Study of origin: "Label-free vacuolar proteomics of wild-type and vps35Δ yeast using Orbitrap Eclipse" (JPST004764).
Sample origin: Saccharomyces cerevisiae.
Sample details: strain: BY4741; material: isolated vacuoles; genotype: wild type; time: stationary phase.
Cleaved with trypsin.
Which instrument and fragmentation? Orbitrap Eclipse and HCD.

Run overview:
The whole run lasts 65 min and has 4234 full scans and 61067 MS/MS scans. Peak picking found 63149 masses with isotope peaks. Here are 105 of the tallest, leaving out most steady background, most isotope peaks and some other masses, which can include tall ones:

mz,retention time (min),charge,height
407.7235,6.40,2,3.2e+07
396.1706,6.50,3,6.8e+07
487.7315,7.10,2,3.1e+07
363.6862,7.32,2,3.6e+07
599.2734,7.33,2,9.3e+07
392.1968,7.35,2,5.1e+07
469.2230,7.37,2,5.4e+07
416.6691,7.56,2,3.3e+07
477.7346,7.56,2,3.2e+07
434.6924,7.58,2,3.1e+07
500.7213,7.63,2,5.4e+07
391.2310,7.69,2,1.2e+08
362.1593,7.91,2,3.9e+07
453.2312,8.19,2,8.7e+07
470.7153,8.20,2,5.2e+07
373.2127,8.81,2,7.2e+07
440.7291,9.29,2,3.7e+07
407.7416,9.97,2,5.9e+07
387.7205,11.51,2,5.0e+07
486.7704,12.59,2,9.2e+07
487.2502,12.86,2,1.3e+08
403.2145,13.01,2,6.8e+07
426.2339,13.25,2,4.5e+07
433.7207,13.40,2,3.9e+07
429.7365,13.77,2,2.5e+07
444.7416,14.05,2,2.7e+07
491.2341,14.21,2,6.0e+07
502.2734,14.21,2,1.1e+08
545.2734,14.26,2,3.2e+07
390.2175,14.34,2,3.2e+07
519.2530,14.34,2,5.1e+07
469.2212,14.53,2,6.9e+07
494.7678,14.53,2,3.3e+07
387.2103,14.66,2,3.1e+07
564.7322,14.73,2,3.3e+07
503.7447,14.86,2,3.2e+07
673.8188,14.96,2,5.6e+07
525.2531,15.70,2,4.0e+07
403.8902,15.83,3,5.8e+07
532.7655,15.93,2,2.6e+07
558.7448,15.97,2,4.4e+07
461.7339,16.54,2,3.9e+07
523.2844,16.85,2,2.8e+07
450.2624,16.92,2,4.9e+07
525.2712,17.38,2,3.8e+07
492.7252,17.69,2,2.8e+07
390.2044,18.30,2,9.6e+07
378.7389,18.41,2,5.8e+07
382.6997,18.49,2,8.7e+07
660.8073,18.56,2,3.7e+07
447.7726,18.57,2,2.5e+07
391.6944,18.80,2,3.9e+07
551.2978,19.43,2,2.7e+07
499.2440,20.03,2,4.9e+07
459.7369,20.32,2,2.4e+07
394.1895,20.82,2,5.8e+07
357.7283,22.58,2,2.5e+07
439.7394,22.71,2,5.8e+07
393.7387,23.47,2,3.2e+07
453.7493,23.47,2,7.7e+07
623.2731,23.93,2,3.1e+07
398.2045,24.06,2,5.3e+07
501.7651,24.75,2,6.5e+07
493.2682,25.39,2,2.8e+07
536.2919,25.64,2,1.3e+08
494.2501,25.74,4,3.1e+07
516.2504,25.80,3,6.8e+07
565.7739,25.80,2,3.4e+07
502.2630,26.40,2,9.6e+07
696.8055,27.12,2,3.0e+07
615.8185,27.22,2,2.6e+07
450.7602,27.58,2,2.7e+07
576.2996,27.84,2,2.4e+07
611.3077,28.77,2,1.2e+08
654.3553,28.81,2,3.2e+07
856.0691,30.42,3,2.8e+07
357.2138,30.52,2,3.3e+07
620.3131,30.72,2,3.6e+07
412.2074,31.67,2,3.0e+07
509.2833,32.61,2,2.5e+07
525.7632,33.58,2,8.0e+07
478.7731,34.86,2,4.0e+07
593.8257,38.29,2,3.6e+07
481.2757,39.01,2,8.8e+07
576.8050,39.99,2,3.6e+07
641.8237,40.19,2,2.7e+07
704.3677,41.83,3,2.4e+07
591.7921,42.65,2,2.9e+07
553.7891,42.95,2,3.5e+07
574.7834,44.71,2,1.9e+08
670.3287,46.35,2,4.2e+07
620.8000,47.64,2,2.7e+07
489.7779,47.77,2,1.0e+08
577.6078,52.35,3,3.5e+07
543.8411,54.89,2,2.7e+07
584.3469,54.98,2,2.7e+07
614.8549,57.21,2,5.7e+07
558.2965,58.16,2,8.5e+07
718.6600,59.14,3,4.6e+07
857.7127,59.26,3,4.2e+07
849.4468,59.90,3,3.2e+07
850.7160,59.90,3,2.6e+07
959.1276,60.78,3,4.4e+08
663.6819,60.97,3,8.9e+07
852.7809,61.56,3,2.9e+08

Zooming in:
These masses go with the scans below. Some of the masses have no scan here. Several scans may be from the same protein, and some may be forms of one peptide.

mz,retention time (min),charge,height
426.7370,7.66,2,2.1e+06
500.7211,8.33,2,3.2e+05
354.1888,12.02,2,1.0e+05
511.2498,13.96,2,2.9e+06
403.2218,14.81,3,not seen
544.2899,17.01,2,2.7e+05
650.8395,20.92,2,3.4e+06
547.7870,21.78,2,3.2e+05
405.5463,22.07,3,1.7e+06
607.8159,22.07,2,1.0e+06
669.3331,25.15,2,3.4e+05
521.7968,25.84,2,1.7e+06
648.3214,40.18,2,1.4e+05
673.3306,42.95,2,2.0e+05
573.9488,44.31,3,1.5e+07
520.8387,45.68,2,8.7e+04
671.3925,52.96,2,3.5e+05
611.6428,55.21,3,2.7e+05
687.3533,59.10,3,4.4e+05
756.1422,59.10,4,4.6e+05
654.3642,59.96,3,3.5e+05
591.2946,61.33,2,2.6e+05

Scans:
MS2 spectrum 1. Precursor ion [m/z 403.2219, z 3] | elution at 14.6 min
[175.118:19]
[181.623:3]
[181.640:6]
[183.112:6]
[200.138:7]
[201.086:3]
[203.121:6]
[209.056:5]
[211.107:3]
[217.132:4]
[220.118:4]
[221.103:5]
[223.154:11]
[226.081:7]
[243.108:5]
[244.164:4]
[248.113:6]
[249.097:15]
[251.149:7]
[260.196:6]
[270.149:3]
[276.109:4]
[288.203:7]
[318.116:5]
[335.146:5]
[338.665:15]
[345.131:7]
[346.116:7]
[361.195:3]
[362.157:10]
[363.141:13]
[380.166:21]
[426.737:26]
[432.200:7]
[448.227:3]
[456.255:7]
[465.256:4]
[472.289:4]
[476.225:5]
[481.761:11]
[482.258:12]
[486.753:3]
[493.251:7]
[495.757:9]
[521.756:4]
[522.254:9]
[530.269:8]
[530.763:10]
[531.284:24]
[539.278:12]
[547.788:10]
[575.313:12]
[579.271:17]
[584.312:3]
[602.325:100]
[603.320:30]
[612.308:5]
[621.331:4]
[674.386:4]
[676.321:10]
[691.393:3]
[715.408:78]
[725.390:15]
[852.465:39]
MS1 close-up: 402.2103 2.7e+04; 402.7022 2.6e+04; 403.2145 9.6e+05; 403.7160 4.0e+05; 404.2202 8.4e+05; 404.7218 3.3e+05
Candidate: INQHIAENIR - very strong
Protein: V-type proton ATPase subunit F (VMA7, P39111)
Assignments: 175.118 is y1+; 200.138 is a2+; 201.086 is internal-AE; 211.107 is b2-NH3+; 223.154 is internal-HI-CO; 243.108 is internal-NQ; 251.149 is internal-HI; 288.203 is y2+; 380.166 is internal-NQH; 426.737 is y7++; 465.256 is a4+; 476.225 is b4-NH3+; 481.761 is y8-H2O++; 482.258 is y8-NH3++; 493.251 is b4+; 531.284 is y4+; 539.278 is y9-NH3++; 547.788 is y9++; 584.312 is y5-H2O+; 602.325 is y5+; 715.408 is y6+; 852.465 is y7+

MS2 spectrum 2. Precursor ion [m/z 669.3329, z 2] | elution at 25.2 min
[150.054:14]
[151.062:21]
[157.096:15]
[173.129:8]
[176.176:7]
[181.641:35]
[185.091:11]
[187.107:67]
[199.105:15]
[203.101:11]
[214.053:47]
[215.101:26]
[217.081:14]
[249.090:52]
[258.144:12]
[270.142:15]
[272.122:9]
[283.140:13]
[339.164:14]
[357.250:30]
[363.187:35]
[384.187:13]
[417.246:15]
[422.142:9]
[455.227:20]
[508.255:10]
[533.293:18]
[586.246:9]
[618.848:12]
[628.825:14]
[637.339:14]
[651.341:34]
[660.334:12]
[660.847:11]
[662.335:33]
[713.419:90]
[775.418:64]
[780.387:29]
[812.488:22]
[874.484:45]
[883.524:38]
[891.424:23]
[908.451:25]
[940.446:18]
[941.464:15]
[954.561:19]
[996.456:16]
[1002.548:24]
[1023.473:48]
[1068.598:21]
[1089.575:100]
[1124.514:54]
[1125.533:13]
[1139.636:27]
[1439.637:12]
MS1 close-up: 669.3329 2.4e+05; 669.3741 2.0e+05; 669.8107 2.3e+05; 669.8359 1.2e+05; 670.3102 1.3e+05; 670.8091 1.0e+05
Candidate: TM(ox)SQVLEAVSEK - very strong
Protein: Monothiol glutaredoxin-4 (GRX4, P32642)
Assignments: 185.091 is b2-CH4SO+; 249.090 is b2+; 258.144 is y2-H2O+; 272.122 is b3-CH4SO+; 363.187 is y3+; 533.293 is y5+; 660.334 is precursor-H2O++; 662.335 is y6+; 775.418 is y7+; 874.484 is y8+; 1002.548 is y9+; 1089.575 is y10+

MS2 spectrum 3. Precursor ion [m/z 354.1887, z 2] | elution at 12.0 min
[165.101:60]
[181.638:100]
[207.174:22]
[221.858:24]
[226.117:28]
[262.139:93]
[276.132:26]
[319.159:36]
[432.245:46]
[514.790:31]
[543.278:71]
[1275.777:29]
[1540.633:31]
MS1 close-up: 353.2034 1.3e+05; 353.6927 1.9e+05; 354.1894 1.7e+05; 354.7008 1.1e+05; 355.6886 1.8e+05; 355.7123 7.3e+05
Candidate: FAGIGDK - strong
Protein: Triacylglycerol lipase 3 (TGL3, P40308)
Assignments: 262.139 is y2+; 276.132 is b3+; 319.159 is y3+; 432.245 is y4+; 543.278 is y6-NH3+

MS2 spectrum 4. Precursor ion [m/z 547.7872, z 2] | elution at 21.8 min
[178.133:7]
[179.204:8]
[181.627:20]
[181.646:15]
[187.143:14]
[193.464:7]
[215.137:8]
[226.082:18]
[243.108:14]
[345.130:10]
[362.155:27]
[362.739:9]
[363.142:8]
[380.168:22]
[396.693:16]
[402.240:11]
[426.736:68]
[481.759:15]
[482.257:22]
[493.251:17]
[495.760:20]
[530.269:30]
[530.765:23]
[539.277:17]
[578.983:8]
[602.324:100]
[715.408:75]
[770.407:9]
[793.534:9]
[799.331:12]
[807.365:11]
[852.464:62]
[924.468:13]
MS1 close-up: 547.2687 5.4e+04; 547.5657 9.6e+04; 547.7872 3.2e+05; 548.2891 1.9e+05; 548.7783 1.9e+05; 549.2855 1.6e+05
Compared with scan 1, this peptide measures about 113.08 Da lighter. The peaks in common include scan 1's y5+, y6+, y7+ and y7++. Shifted by that mass: scan 1's b4+ to 380.168 (b3+ here).
Candidate: NQHIAENIR - very strong
Protein: V-type proton ATPase subunit F (VMA7, P39111)
Assignments: 226.082 is b2-NH3+; 243.108 is b2+; 362.155 is b3-H2O+; 363.142 is b3-NH3+; 380.168 is b3+; 426.736 is y7++; 481.759 is y8-H2O++; 482.257 is y8-NH3++; 493.251 is b4+; 539.277 is precursor-NH3++; 602.324 is y5+; 715.408 is y6+; 807.365 is b7+; 852.464 is y7+

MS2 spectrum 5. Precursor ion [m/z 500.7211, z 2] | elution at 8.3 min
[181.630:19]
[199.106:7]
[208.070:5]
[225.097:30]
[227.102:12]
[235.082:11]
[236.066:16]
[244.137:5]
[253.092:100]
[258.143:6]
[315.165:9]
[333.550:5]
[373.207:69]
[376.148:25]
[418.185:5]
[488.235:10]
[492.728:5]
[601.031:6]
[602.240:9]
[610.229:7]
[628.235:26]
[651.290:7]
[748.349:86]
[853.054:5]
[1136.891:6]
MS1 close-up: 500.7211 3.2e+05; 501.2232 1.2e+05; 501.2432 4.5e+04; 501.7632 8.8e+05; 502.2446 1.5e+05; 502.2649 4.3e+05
Candidate: DHPYDPEK - very strong
Protein: V-type proton ATPase subunit F (VMA7, P39111)
Assignments: 199.106 is internal-PE-CO; 225.097 is a2+; 227.102 is internal-PE; 235.082 is b2-H2O+; 253.092 is b2+; 258.143 is y2-H2O+; 373.207 is y3+; 376.148 is internal-PYD; 488.235 is y4+; 602.240 is internal-PYDPE; 610.229 is b5-H2O+; 628.235 is b5+; 748.349 is y6+

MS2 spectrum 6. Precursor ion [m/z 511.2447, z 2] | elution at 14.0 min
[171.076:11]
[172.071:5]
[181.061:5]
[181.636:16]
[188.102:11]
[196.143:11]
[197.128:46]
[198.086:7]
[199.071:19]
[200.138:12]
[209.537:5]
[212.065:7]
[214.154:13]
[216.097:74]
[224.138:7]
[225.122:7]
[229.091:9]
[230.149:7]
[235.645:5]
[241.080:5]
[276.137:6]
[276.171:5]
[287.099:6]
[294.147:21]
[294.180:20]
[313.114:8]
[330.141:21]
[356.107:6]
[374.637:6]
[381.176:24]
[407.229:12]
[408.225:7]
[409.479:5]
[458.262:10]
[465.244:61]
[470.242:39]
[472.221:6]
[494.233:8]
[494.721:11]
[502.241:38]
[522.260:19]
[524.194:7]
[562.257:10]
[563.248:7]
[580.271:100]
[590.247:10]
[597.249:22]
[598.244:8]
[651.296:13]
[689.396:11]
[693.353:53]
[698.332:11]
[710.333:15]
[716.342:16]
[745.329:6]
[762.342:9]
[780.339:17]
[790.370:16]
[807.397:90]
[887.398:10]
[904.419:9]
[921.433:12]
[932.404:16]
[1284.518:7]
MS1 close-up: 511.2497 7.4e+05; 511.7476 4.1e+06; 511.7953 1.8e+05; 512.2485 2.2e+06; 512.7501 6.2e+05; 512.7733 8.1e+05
Candidate: QIEEDIM(ox)K - strong
Protein: Serine/threonine protein kinase KIN1 (KIN1, P13185)
Assignments: 214.154 is a2+; 224.138 is b2-H2O+; 225.122 is b2-NH3+; 230.149 is y2-CH4SO+; 276.137 is y2-H2O+; 294.147 is y2+; 407.229 is y3+; 502.241 is precursor-H2O++; 522.260 is y4+; 597.249 is b5-H2O+; 651.296 is y5+; 710.333 is b6-H2O+; 716.342 is y6-CH4SO+; 780.339 is y6+

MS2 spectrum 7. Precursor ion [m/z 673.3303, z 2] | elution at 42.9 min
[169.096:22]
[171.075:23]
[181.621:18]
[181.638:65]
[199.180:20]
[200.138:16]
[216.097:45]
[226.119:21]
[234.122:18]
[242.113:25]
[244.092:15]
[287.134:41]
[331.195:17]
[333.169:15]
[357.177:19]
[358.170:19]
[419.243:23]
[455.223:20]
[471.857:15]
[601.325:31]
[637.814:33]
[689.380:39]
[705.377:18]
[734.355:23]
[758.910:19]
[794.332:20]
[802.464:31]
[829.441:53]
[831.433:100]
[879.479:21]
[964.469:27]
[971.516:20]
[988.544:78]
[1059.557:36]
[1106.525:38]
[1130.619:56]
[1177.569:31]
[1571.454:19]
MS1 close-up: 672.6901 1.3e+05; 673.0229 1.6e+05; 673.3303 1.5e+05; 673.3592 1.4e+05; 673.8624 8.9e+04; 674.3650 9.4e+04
Candidate: APAGSMPSIDFPR - strong
Protein: Serine/threonine protein kinase KIN1 (KIN1, P13185)
Assignments: 169.096 is b2+; 216.097 is internal-AGS; 226.119 is internal-PAG; 419.243 is y3+; 637.814 is y12++; 831.433 is y7+; 1106.525 is y10+; 1177.569 is y11+

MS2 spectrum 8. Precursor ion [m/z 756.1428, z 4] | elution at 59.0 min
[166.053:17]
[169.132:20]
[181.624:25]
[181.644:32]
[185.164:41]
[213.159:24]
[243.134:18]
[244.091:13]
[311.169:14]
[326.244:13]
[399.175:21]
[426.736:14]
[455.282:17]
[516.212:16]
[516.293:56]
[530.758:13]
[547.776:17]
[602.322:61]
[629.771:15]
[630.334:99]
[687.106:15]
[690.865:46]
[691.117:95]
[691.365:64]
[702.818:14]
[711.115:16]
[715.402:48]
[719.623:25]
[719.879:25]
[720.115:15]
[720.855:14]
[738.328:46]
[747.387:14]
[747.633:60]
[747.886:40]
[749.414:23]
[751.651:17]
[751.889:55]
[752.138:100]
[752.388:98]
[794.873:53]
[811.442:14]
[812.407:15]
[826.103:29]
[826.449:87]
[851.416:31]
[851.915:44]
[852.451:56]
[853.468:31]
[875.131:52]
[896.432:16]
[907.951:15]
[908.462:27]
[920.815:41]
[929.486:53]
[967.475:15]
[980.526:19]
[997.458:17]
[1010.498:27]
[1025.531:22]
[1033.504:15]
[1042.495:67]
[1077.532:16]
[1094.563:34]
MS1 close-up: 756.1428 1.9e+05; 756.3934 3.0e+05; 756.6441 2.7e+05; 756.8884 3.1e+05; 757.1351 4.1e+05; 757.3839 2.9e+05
Against scan 1, the neutral mass is about 1813.90 Da heavier. Shared peaks include scan 1's y5+, y6+ and y7++.
Candidate: FNHFTEERDDIAILLINQHIAENIR - very strong
Protein: V-type proton ATPase subunit F (VMA7, P39111)
Assignments: 399.175 is b3+; 426.736 is y7++; 602.322 is y5+; 690.865 is y23++++; 691.117 is y23++++ isotope; 691.365 is y23++++ 2nd isotope; 702.818 is b11++; 715.402 is y6+; 738.328 is b12++; 749.414 is y19+++; 751.651 is precursor-H2O++++; 751.889 is precursor-NH3++++; 752.138 is precursor-NH3++++ isotope; 752.388 is precursor-NH3++++ 2nd isotope; 794.873 is b13++; 826.103 is y21+++; 851.416 is b14++; 851.915 is b14++ isotope; 875.131 is y22+++; 907.951 is b15++; 920.815 is y23+++; 980.526 is y8+; 1077.532 is y9-NH3+; 1094.563 is y9+

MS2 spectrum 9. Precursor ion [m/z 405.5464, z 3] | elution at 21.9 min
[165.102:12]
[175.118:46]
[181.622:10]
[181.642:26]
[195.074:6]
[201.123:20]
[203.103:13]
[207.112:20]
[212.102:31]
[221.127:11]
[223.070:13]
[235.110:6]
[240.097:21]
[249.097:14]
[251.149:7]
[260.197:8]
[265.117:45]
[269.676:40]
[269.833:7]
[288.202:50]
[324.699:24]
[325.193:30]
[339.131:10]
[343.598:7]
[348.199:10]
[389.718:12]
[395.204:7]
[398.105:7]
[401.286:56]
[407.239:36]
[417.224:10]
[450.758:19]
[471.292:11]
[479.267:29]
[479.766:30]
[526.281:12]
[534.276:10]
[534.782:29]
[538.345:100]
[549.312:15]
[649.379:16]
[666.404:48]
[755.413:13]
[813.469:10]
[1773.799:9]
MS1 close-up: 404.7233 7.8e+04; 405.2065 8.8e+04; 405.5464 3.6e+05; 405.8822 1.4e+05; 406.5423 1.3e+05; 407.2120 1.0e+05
Candidate: EQGSFQHILR - very strong
Protein: Small ribosomal subunit protein uS13A (RPS18A, P0CX55)
Assignments: 175.118 is y1+; 240.097 is b2-H2O+; 251.149 is internal-HI; 269.676 is y4++; 288.202 is y2+; 325.193 is y5-NH3++; 401.286 is y3+; 407.239 is y6++; 450.758 is y7++; 479.267 is y8++; 479.766 is y8++ isotope; 534.782 is y9-NH3++; 538.345 is y4+; 649.379 is y5-NH3+; 666.404 is y5+; 813.469 is y6+

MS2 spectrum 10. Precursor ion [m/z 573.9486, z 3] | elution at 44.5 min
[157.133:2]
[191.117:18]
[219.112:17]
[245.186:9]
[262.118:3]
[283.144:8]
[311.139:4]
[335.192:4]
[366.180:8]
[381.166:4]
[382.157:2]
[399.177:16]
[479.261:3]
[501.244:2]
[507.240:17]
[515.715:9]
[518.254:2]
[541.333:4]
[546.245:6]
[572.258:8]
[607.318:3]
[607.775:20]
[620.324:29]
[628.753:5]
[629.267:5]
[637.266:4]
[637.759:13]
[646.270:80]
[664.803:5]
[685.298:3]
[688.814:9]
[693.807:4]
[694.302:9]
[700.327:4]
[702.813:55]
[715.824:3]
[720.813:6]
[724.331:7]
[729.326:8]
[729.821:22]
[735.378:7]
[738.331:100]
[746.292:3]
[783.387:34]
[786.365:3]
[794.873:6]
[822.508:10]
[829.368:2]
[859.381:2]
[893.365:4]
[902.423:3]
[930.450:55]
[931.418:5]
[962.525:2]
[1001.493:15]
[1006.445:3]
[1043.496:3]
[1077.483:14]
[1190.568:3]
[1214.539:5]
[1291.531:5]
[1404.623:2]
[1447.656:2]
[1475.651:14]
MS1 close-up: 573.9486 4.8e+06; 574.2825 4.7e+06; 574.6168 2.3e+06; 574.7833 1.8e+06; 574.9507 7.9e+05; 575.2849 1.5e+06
Relative to scan 8, this peptide measures about 1301.72 Da lighter. Shared peaks include scan 8's b3+, b11++, b12++ and b13++.
Candidate: FNHFTEERDDIAIL - very strong
Protein: V-type proton ATPase subunit F (VMA7, P39111)
Assignments: 245.186 is y2+; 262.118 is b2+; 381.166 is b3-H2O+; 399.177 is b3+; 518.254 is a4+; 546.245 is b4+; 637.266 is b10-H2O++; 637.759 is b10-NH3++; 646.270 is b10++; 693.807 is b11-H2O++; 694.302 is b11-NH3++; 702.813 is b11++; 729.326 is b12-H2O++; 729.821 is b12-NH3++; 738.331 is b12++; 786.365 is b13-NH3++; 794.873 is b13++; 1291.531 is b10+; 1404.623 is b11+; 1447.656 is a12+; 1475.651 is b12+

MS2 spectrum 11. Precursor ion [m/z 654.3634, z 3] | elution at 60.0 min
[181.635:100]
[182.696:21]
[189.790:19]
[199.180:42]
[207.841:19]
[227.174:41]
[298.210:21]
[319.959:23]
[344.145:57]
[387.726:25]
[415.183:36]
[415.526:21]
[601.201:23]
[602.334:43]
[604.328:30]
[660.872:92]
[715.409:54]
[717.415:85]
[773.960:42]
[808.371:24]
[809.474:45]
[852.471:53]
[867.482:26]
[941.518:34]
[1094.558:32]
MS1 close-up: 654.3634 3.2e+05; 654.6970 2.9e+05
Candidate: DDIAILLINQHIAENIR - very strong
Protein: V-type proton ATPase subunit F (VMA7, P39111)
Assignments: 199.180 is internal-IL-CO; 227.174 is internal-IL; 298.210 is internal-IAI; 344.145 is b3+; 415.183 is b4+; 604.328 is y10++; 660.872 is y11++; 715.409 is y6+; 717.415 is y12++; 773.960 is y13++; 809.474 is y14++; 852.471 is y7+

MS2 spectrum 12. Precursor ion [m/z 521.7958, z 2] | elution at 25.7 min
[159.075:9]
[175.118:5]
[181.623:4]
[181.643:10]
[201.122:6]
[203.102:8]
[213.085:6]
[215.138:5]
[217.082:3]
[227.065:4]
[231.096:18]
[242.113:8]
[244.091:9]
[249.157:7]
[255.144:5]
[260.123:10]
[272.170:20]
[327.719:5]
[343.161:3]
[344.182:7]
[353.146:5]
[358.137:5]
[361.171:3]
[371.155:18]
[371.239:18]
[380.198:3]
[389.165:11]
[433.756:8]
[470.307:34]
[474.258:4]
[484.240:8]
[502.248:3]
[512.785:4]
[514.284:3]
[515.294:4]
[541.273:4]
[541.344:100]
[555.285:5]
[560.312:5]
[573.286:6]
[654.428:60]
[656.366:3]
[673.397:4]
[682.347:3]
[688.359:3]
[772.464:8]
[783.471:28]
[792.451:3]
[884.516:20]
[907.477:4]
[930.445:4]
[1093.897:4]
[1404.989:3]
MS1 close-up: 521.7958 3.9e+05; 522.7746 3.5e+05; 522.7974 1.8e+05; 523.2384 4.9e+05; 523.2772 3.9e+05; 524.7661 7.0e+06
Candidate: SATEIAVVPR - very strong
Protein: Triacylglycerol lipase 3 (TGL3, P40308)
Assignments: 159.075 is b2+; 175.118 is y1+; 203.102 is internal-TE-CO; 213.085 is internal-TE-H2O; 231.096 is internal-TE; 242.113 is b3-H2O+; 255.144 is y2-NH3+; 260.123 is b3+; 272.170 is y2+; 327.719 is y6++; 344.182 is internal-TEI; 361.171 is a4+; 371.155 is b4-H2O+; 371.239 is y3+; 389.165 is b4+; 433.756 is y8-H2O++; 470.307 is y4+; 474.258 is a5+; 484.240 is b5-H2O+; 502.248 is b5+; 541.344 is y5+; 573.286 is b6+; 654.428 is y6+; 783.471 is y7+; 884.516 is y8+

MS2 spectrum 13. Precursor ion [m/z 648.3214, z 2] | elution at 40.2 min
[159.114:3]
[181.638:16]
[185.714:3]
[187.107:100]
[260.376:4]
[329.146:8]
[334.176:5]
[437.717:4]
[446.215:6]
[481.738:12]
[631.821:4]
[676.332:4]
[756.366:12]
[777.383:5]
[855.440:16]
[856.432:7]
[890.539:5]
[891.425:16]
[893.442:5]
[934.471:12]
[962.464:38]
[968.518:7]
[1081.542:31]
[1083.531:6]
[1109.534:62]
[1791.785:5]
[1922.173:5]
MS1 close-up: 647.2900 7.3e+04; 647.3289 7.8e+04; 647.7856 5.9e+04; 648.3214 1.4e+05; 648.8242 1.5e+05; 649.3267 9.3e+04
Candidate: ARVDSFTNAFPA - strong
Protein: V-type proton ATPase subunit F (VMA7, P39111)
Assignments: 187.107 is y2+; 334.176 is y3+; 446.215 is b8++; 481.738 is b9++; 676.332 is b6+; 777.383 is b7+; 891.425 is b8+; 934.471 is a9+; 962.464 is b9+; 1081.542 is a10+; 1109.534 is b10+

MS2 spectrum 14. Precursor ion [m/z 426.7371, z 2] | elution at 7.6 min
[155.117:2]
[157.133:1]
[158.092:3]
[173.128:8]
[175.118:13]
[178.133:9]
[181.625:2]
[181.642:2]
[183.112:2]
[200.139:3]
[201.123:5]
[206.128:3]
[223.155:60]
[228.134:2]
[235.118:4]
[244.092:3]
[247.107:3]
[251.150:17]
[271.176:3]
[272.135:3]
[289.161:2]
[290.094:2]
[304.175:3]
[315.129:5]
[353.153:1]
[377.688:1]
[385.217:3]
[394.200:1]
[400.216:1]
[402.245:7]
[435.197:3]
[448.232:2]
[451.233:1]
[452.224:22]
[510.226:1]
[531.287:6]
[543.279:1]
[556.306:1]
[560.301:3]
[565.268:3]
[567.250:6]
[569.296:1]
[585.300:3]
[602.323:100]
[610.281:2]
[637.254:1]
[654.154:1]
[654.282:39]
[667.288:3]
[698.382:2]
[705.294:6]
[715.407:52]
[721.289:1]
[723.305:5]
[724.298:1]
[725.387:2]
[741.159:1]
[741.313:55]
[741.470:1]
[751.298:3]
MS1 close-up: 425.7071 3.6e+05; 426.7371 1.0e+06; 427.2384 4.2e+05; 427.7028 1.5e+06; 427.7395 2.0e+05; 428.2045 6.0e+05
Against scan 4, the neutral mass is about 242.10 Da lighter. Recurring here: scan 4's y5+ and y6+. Shifted by that mass: that scan's b4+ to 251.150 (b2+ here), b7+ to 565.268 (b5+ here).
Candidate: HIAENIR - very strong
Protein: V-type proton ATPase subunit F (VMA7, P39111)
Assignments: 158.092 is y1-NH3+; 175.118 is y1+; 200.139 is internal-NI-CO; 223.155 is a2+; 228.134 is internal-NI; 244.092 is internal-EN; 251.150 is b2+; 271.176 is y2-NH3+; 304.175 is b3-H2O+; 315.129 is internal-AEN; 385.217 is y3-NH3+; 402.245 is y3+; 451.233 is b4+; 531.287 is y4+; 565.268 is b5+; 585.300 is y5-NH3+; 602.323 is y5+; 698.382 is y6-NH3+; 715.407 is y6+

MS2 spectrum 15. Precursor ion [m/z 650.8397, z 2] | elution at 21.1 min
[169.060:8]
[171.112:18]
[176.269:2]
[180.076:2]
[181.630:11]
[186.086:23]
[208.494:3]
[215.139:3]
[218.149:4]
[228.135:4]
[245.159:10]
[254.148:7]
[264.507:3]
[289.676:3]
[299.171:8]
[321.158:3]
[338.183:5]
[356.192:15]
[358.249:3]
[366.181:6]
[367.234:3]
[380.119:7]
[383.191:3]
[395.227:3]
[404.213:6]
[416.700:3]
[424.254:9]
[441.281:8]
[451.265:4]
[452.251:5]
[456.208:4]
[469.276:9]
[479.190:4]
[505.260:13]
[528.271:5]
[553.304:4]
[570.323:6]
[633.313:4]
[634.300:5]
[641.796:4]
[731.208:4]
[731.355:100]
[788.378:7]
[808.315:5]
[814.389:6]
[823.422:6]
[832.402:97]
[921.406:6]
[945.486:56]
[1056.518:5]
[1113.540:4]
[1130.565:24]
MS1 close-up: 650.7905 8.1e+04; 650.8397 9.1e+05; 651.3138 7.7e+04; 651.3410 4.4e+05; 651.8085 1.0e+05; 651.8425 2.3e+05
Candidate: GIGQITPETQEK - very strong
Protein: V-type proton ATPase subunit F (VMA7, P39111)
Assignments: 171.112 is b2+; 186.086 is internal-GQ; 215.139 is internal-IT; 228.135 is b3+; 299.171 is internal-IGQ; 338.183 is b4-H2O+; 356.192 is b4+; 366.181 is y6++; 404.213 is y3+; 416.700 is y7++; 441.281 is a5+; 451.265 is b5-H2O+; 452.251 is b5-NH3+; 456.208 is internal-PETQ; 469.276 is b5+; 505.260 is y4+; 528.271 is y9-H2O++; 570.323 is b6+; 634.300 is y5+; 731.355 is y6+; 814.389 is y7-H2O+; 832.402 is y7+; 945.486 is y8+; 1056.518 is y9-NH3+; 1113.540 is y10-NH3+; 1130.565 is y10+

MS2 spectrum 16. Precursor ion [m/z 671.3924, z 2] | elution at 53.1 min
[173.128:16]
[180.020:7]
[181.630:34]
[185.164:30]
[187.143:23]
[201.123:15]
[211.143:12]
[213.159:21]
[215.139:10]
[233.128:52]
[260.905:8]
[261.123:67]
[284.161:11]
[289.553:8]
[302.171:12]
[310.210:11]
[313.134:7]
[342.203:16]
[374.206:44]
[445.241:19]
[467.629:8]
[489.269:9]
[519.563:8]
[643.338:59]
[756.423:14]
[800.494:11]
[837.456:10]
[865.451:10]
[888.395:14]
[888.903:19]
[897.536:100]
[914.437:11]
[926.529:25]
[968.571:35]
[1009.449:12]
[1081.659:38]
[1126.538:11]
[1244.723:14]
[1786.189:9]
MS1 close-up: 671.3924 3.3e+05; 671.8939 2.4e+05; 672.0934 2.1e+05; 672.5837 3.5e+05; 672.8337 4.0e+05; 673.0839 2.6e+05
Candidate: PYLAPLVVNDLK - very strong
Protein: Triacylglycerol lipase 3 (TGL3, P40308)
Assignments: 185.164 is internal-LV-CO; 211.143 is internal-PL; 213.159 is internal-LV; 233.128 is a2+; 261.123 is b2+; 310.210 is internal-PLV; 374.206 is b3+; 445.241 is b4+; 489.269 is y4+; 800.494 is y7+; 897.536 is y8+; 968.571 is y9+; 1081.659 is y10+; 1244.723 is y11+

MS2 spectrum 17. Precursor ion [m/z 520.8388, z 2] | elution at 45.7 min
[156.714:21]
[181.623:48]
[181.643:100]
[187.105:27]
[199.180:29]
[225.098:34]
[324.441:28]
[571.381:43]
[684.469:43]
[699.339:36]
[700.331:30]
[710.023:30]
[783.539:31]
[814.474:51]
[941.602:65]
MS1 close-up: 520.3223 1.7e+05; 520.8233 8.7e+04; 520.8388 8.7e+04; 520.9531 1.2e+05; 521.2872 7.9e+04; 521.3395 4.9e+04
Candidate: VSAVIPTLLK - very strong
Protein: Triacylglycerol lipase 3 (TGL3, P40308)
Assignments: 187.105 is b2+; 571.381 is y5+; 684.469 is y6+; 783.539 is y7+; 941.602 is y9+

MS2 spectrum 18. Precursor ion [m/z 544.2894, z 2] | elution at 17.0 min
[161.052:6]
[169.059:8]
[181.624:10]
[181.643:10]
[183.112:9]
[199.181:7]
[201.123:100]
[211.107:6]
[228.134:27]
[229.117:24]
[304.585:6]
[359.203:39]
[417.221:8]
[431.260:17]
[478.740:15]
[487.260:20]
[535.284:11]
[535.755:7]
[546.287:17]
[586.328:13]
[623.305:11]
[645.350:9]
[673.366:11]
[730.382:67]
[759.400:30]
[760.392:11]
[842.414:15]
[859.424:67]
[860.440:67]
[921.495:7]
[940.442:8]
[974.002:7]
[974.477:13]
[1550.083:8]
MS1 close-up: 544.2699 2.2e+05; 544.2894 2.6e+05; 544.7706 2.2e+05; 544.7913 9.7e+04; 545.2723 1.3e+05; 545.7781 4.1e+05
Candidate: LNTNVDGNIK - very strong
Protein: Small ribosomal subunit protein uS13A (RPS18A, P0CX55)
Assignments: 211.107 is b2-NH3+; 228.134 is b2+; 431.260 is y4+; 478.740 is y9-H2O++; 535.284 is precursor-H2O++; 546.287 is y5+; 645.350 is y6+; 759.400 is y7+; 860.440 is y8+; 974.477 is y9+

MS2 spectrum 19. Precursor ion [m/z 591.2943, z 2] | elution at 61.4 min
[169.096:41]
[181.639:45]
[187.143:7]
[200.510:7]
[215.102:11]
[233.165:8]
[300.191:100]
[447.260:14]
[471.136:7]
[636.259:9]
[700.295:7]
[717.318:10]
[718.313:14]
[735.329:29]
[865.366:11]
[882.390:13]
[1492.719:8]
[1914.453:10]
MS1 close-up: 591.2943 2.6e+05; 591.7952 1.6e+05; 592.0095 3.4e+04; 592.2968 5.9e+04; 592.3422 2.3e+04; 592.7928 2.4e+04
Candidate: VDSFTNAFPAI - strong
Protein: V-type proton ATPase subunit F (VMA7, P39111)
Assignments: 169.096 is internal-PA; 215.102 is b2+; 300.191 is y3+; 447.260 is y4+; 717.318 is b7-H2O+; 735.329 is b7+; 865.366 is b8-NH3+; 882.390 is b8+

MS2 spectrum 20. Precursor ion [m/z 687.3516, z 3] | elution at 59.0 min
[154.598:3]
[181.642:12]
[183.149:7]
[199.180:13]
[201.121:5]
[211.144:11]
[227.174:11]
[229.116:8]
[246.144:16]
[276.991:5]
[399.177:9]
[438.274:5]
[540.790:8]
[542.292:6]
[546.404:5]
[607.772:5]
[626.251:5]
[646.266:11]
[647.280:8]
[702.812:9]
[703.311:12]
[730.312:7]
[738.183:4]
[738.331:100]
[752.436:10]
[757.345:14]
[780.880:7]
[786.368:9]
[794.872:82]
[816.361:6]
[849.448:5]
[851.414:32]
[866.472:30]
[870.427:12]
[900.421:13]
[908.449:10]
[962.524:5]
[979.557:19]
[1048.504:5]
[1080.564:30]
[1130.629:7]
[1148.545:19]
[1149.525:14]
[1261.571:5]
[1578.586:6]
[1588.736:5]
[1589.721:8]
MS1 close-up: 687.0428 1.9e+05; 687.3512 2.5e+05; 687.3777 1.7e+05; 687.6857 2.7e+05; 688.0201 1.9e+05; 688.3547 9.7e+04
Compared with scan 10, the neutral mass is about 340.21 Da heavier. The peaks in common include scan 10's b3+, b10++, b11++, b12++ and b13++.
Candidate: FNHFTEERDDIAILLIN - strong
Protein: V-type proton ATPase subunit F (VMA7, P39111)
Assignments: 199.180 is internal-IL-CO; 227.174 is internal-IL; 229.116 is y2-NH3+; 246.144 is y2+; 399.177 is b3+; 646.266 is b10++; 702.812 is b11++; 703.311 is b11++ isotope; 738.331 is b12++; 794.872 is b13++; 851.414 is b14++; 1588.736 is b13+

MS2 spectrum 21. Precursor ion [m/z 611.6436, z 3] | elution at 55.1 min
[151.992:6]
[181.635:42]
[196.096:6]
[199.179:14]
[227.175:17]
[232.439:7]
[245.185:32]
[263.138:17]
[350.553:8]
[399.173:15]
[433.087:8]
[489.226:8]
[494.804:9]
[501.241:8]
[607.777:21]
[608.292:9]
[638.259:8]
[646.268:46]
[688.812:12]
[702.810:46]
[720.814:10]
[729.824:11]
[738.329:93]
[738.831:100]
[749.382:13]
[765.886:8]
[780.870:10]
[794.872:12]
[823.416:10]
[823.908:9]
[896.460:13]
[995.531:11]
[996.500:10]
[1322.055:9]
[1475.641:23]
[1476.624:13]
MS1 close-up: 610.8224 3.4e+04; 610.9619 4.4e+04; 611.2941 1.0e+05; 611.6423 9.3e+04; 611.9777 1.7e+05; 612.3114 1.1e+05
Relative to scan 10, the neutral mass is about 113.08 Da heavier. The peaks in common include that scan's b3+, b10++, b11++, b12+, b12++, b13++ and y2+.
Candidate: FNHFTEERDDIAILL - strong
Protein: V-type proton ATPase subunit F (VMA7, P39111)
Assignments: 227.175 is y2-H2O+; 245.185 is y2+; 399.173 is b3+; 646.268 is b10++; 702.810 is b11++; 738.329 is b12++; 738.831 is b12++ isotope; 794.872 is b13++; 1475.641 is b12+

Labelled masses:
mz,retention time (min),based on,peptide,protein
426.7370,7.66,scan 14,HIAENIR,VMA7
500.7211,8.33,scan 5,DHPYDPEK,VMA7
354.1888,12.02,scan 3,FAGIGDK,TGL3
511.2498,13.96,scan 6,QIEEDIM(ox)K,KIN1
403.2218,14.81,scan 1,INQHIAENIR,VMA7
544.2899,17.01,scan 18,LNTNVDGNIK,RPS18A
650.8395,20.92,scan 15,GIGQITPETQEK,VMA7
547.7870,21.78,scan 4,NQHIAENIR,VMA7
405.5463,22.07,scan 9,EQGSFQHILR,RPS18A
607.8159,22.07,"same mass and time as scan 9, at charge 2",EQGSFQHILR,RPS18A
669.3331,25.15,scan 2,TM(ox)SQVLEAVSEK,GRX4
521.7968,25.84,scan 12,SATEIAVVPR,TGL3
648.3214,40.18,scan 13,ARVDSFTNAFPA,VMA7
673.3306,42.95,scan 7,APAGSMPSIDFPR,KIN1
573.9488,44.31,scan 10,FNHFTEERDDIAIL,VMA7
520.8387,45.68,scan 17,VSAVIPTLLK,TGL3
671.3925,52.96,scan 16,PYLAPLVVNDLK,TGL3
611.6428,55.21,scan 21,FNHFTEERDDIAILL,VMA7
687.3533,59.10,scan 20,FNHFTEERDDIAILLIN,VMA7
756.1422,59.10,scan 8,FNHFTEERDDIAILLINQHIAENIR,VMA7
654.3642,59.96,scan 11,DDIAILLINQHIAENIR,VMA7
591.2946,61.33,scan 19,VDSFTNAFPAI,VMA7

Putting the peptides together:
- Scans 1, 4, 5, 8, 10, 11, 13, 14, 15, 19, 20 and 21: 12 peptides of V-type proton ATPase subunit F (VMA7, P39111). These scans cover residues 24-35, 54-91 and 98-105 of its 118 residues.
- Scans 3, 12, 16 and 17: 4 peptides of Triacylglycerol lipase 3 (TGL3, P40308). These scans cover residues 10-19, 147-153, 434-445 and 578-587 of its 642 residues.
- Scans 6 and 7: 2 peptides of Serine/threonine protein kinase KIN1 (KIN1, P13185). These scans cover residues 729-736 and 875-887 of its 1064 residues.
- Scans 9 and 18: 2 peptides of Small ribosomal subunit protein uS13A (RPS18A, P0CX55). These scans cover residues 7-16 and 18-27 of its 146 residues.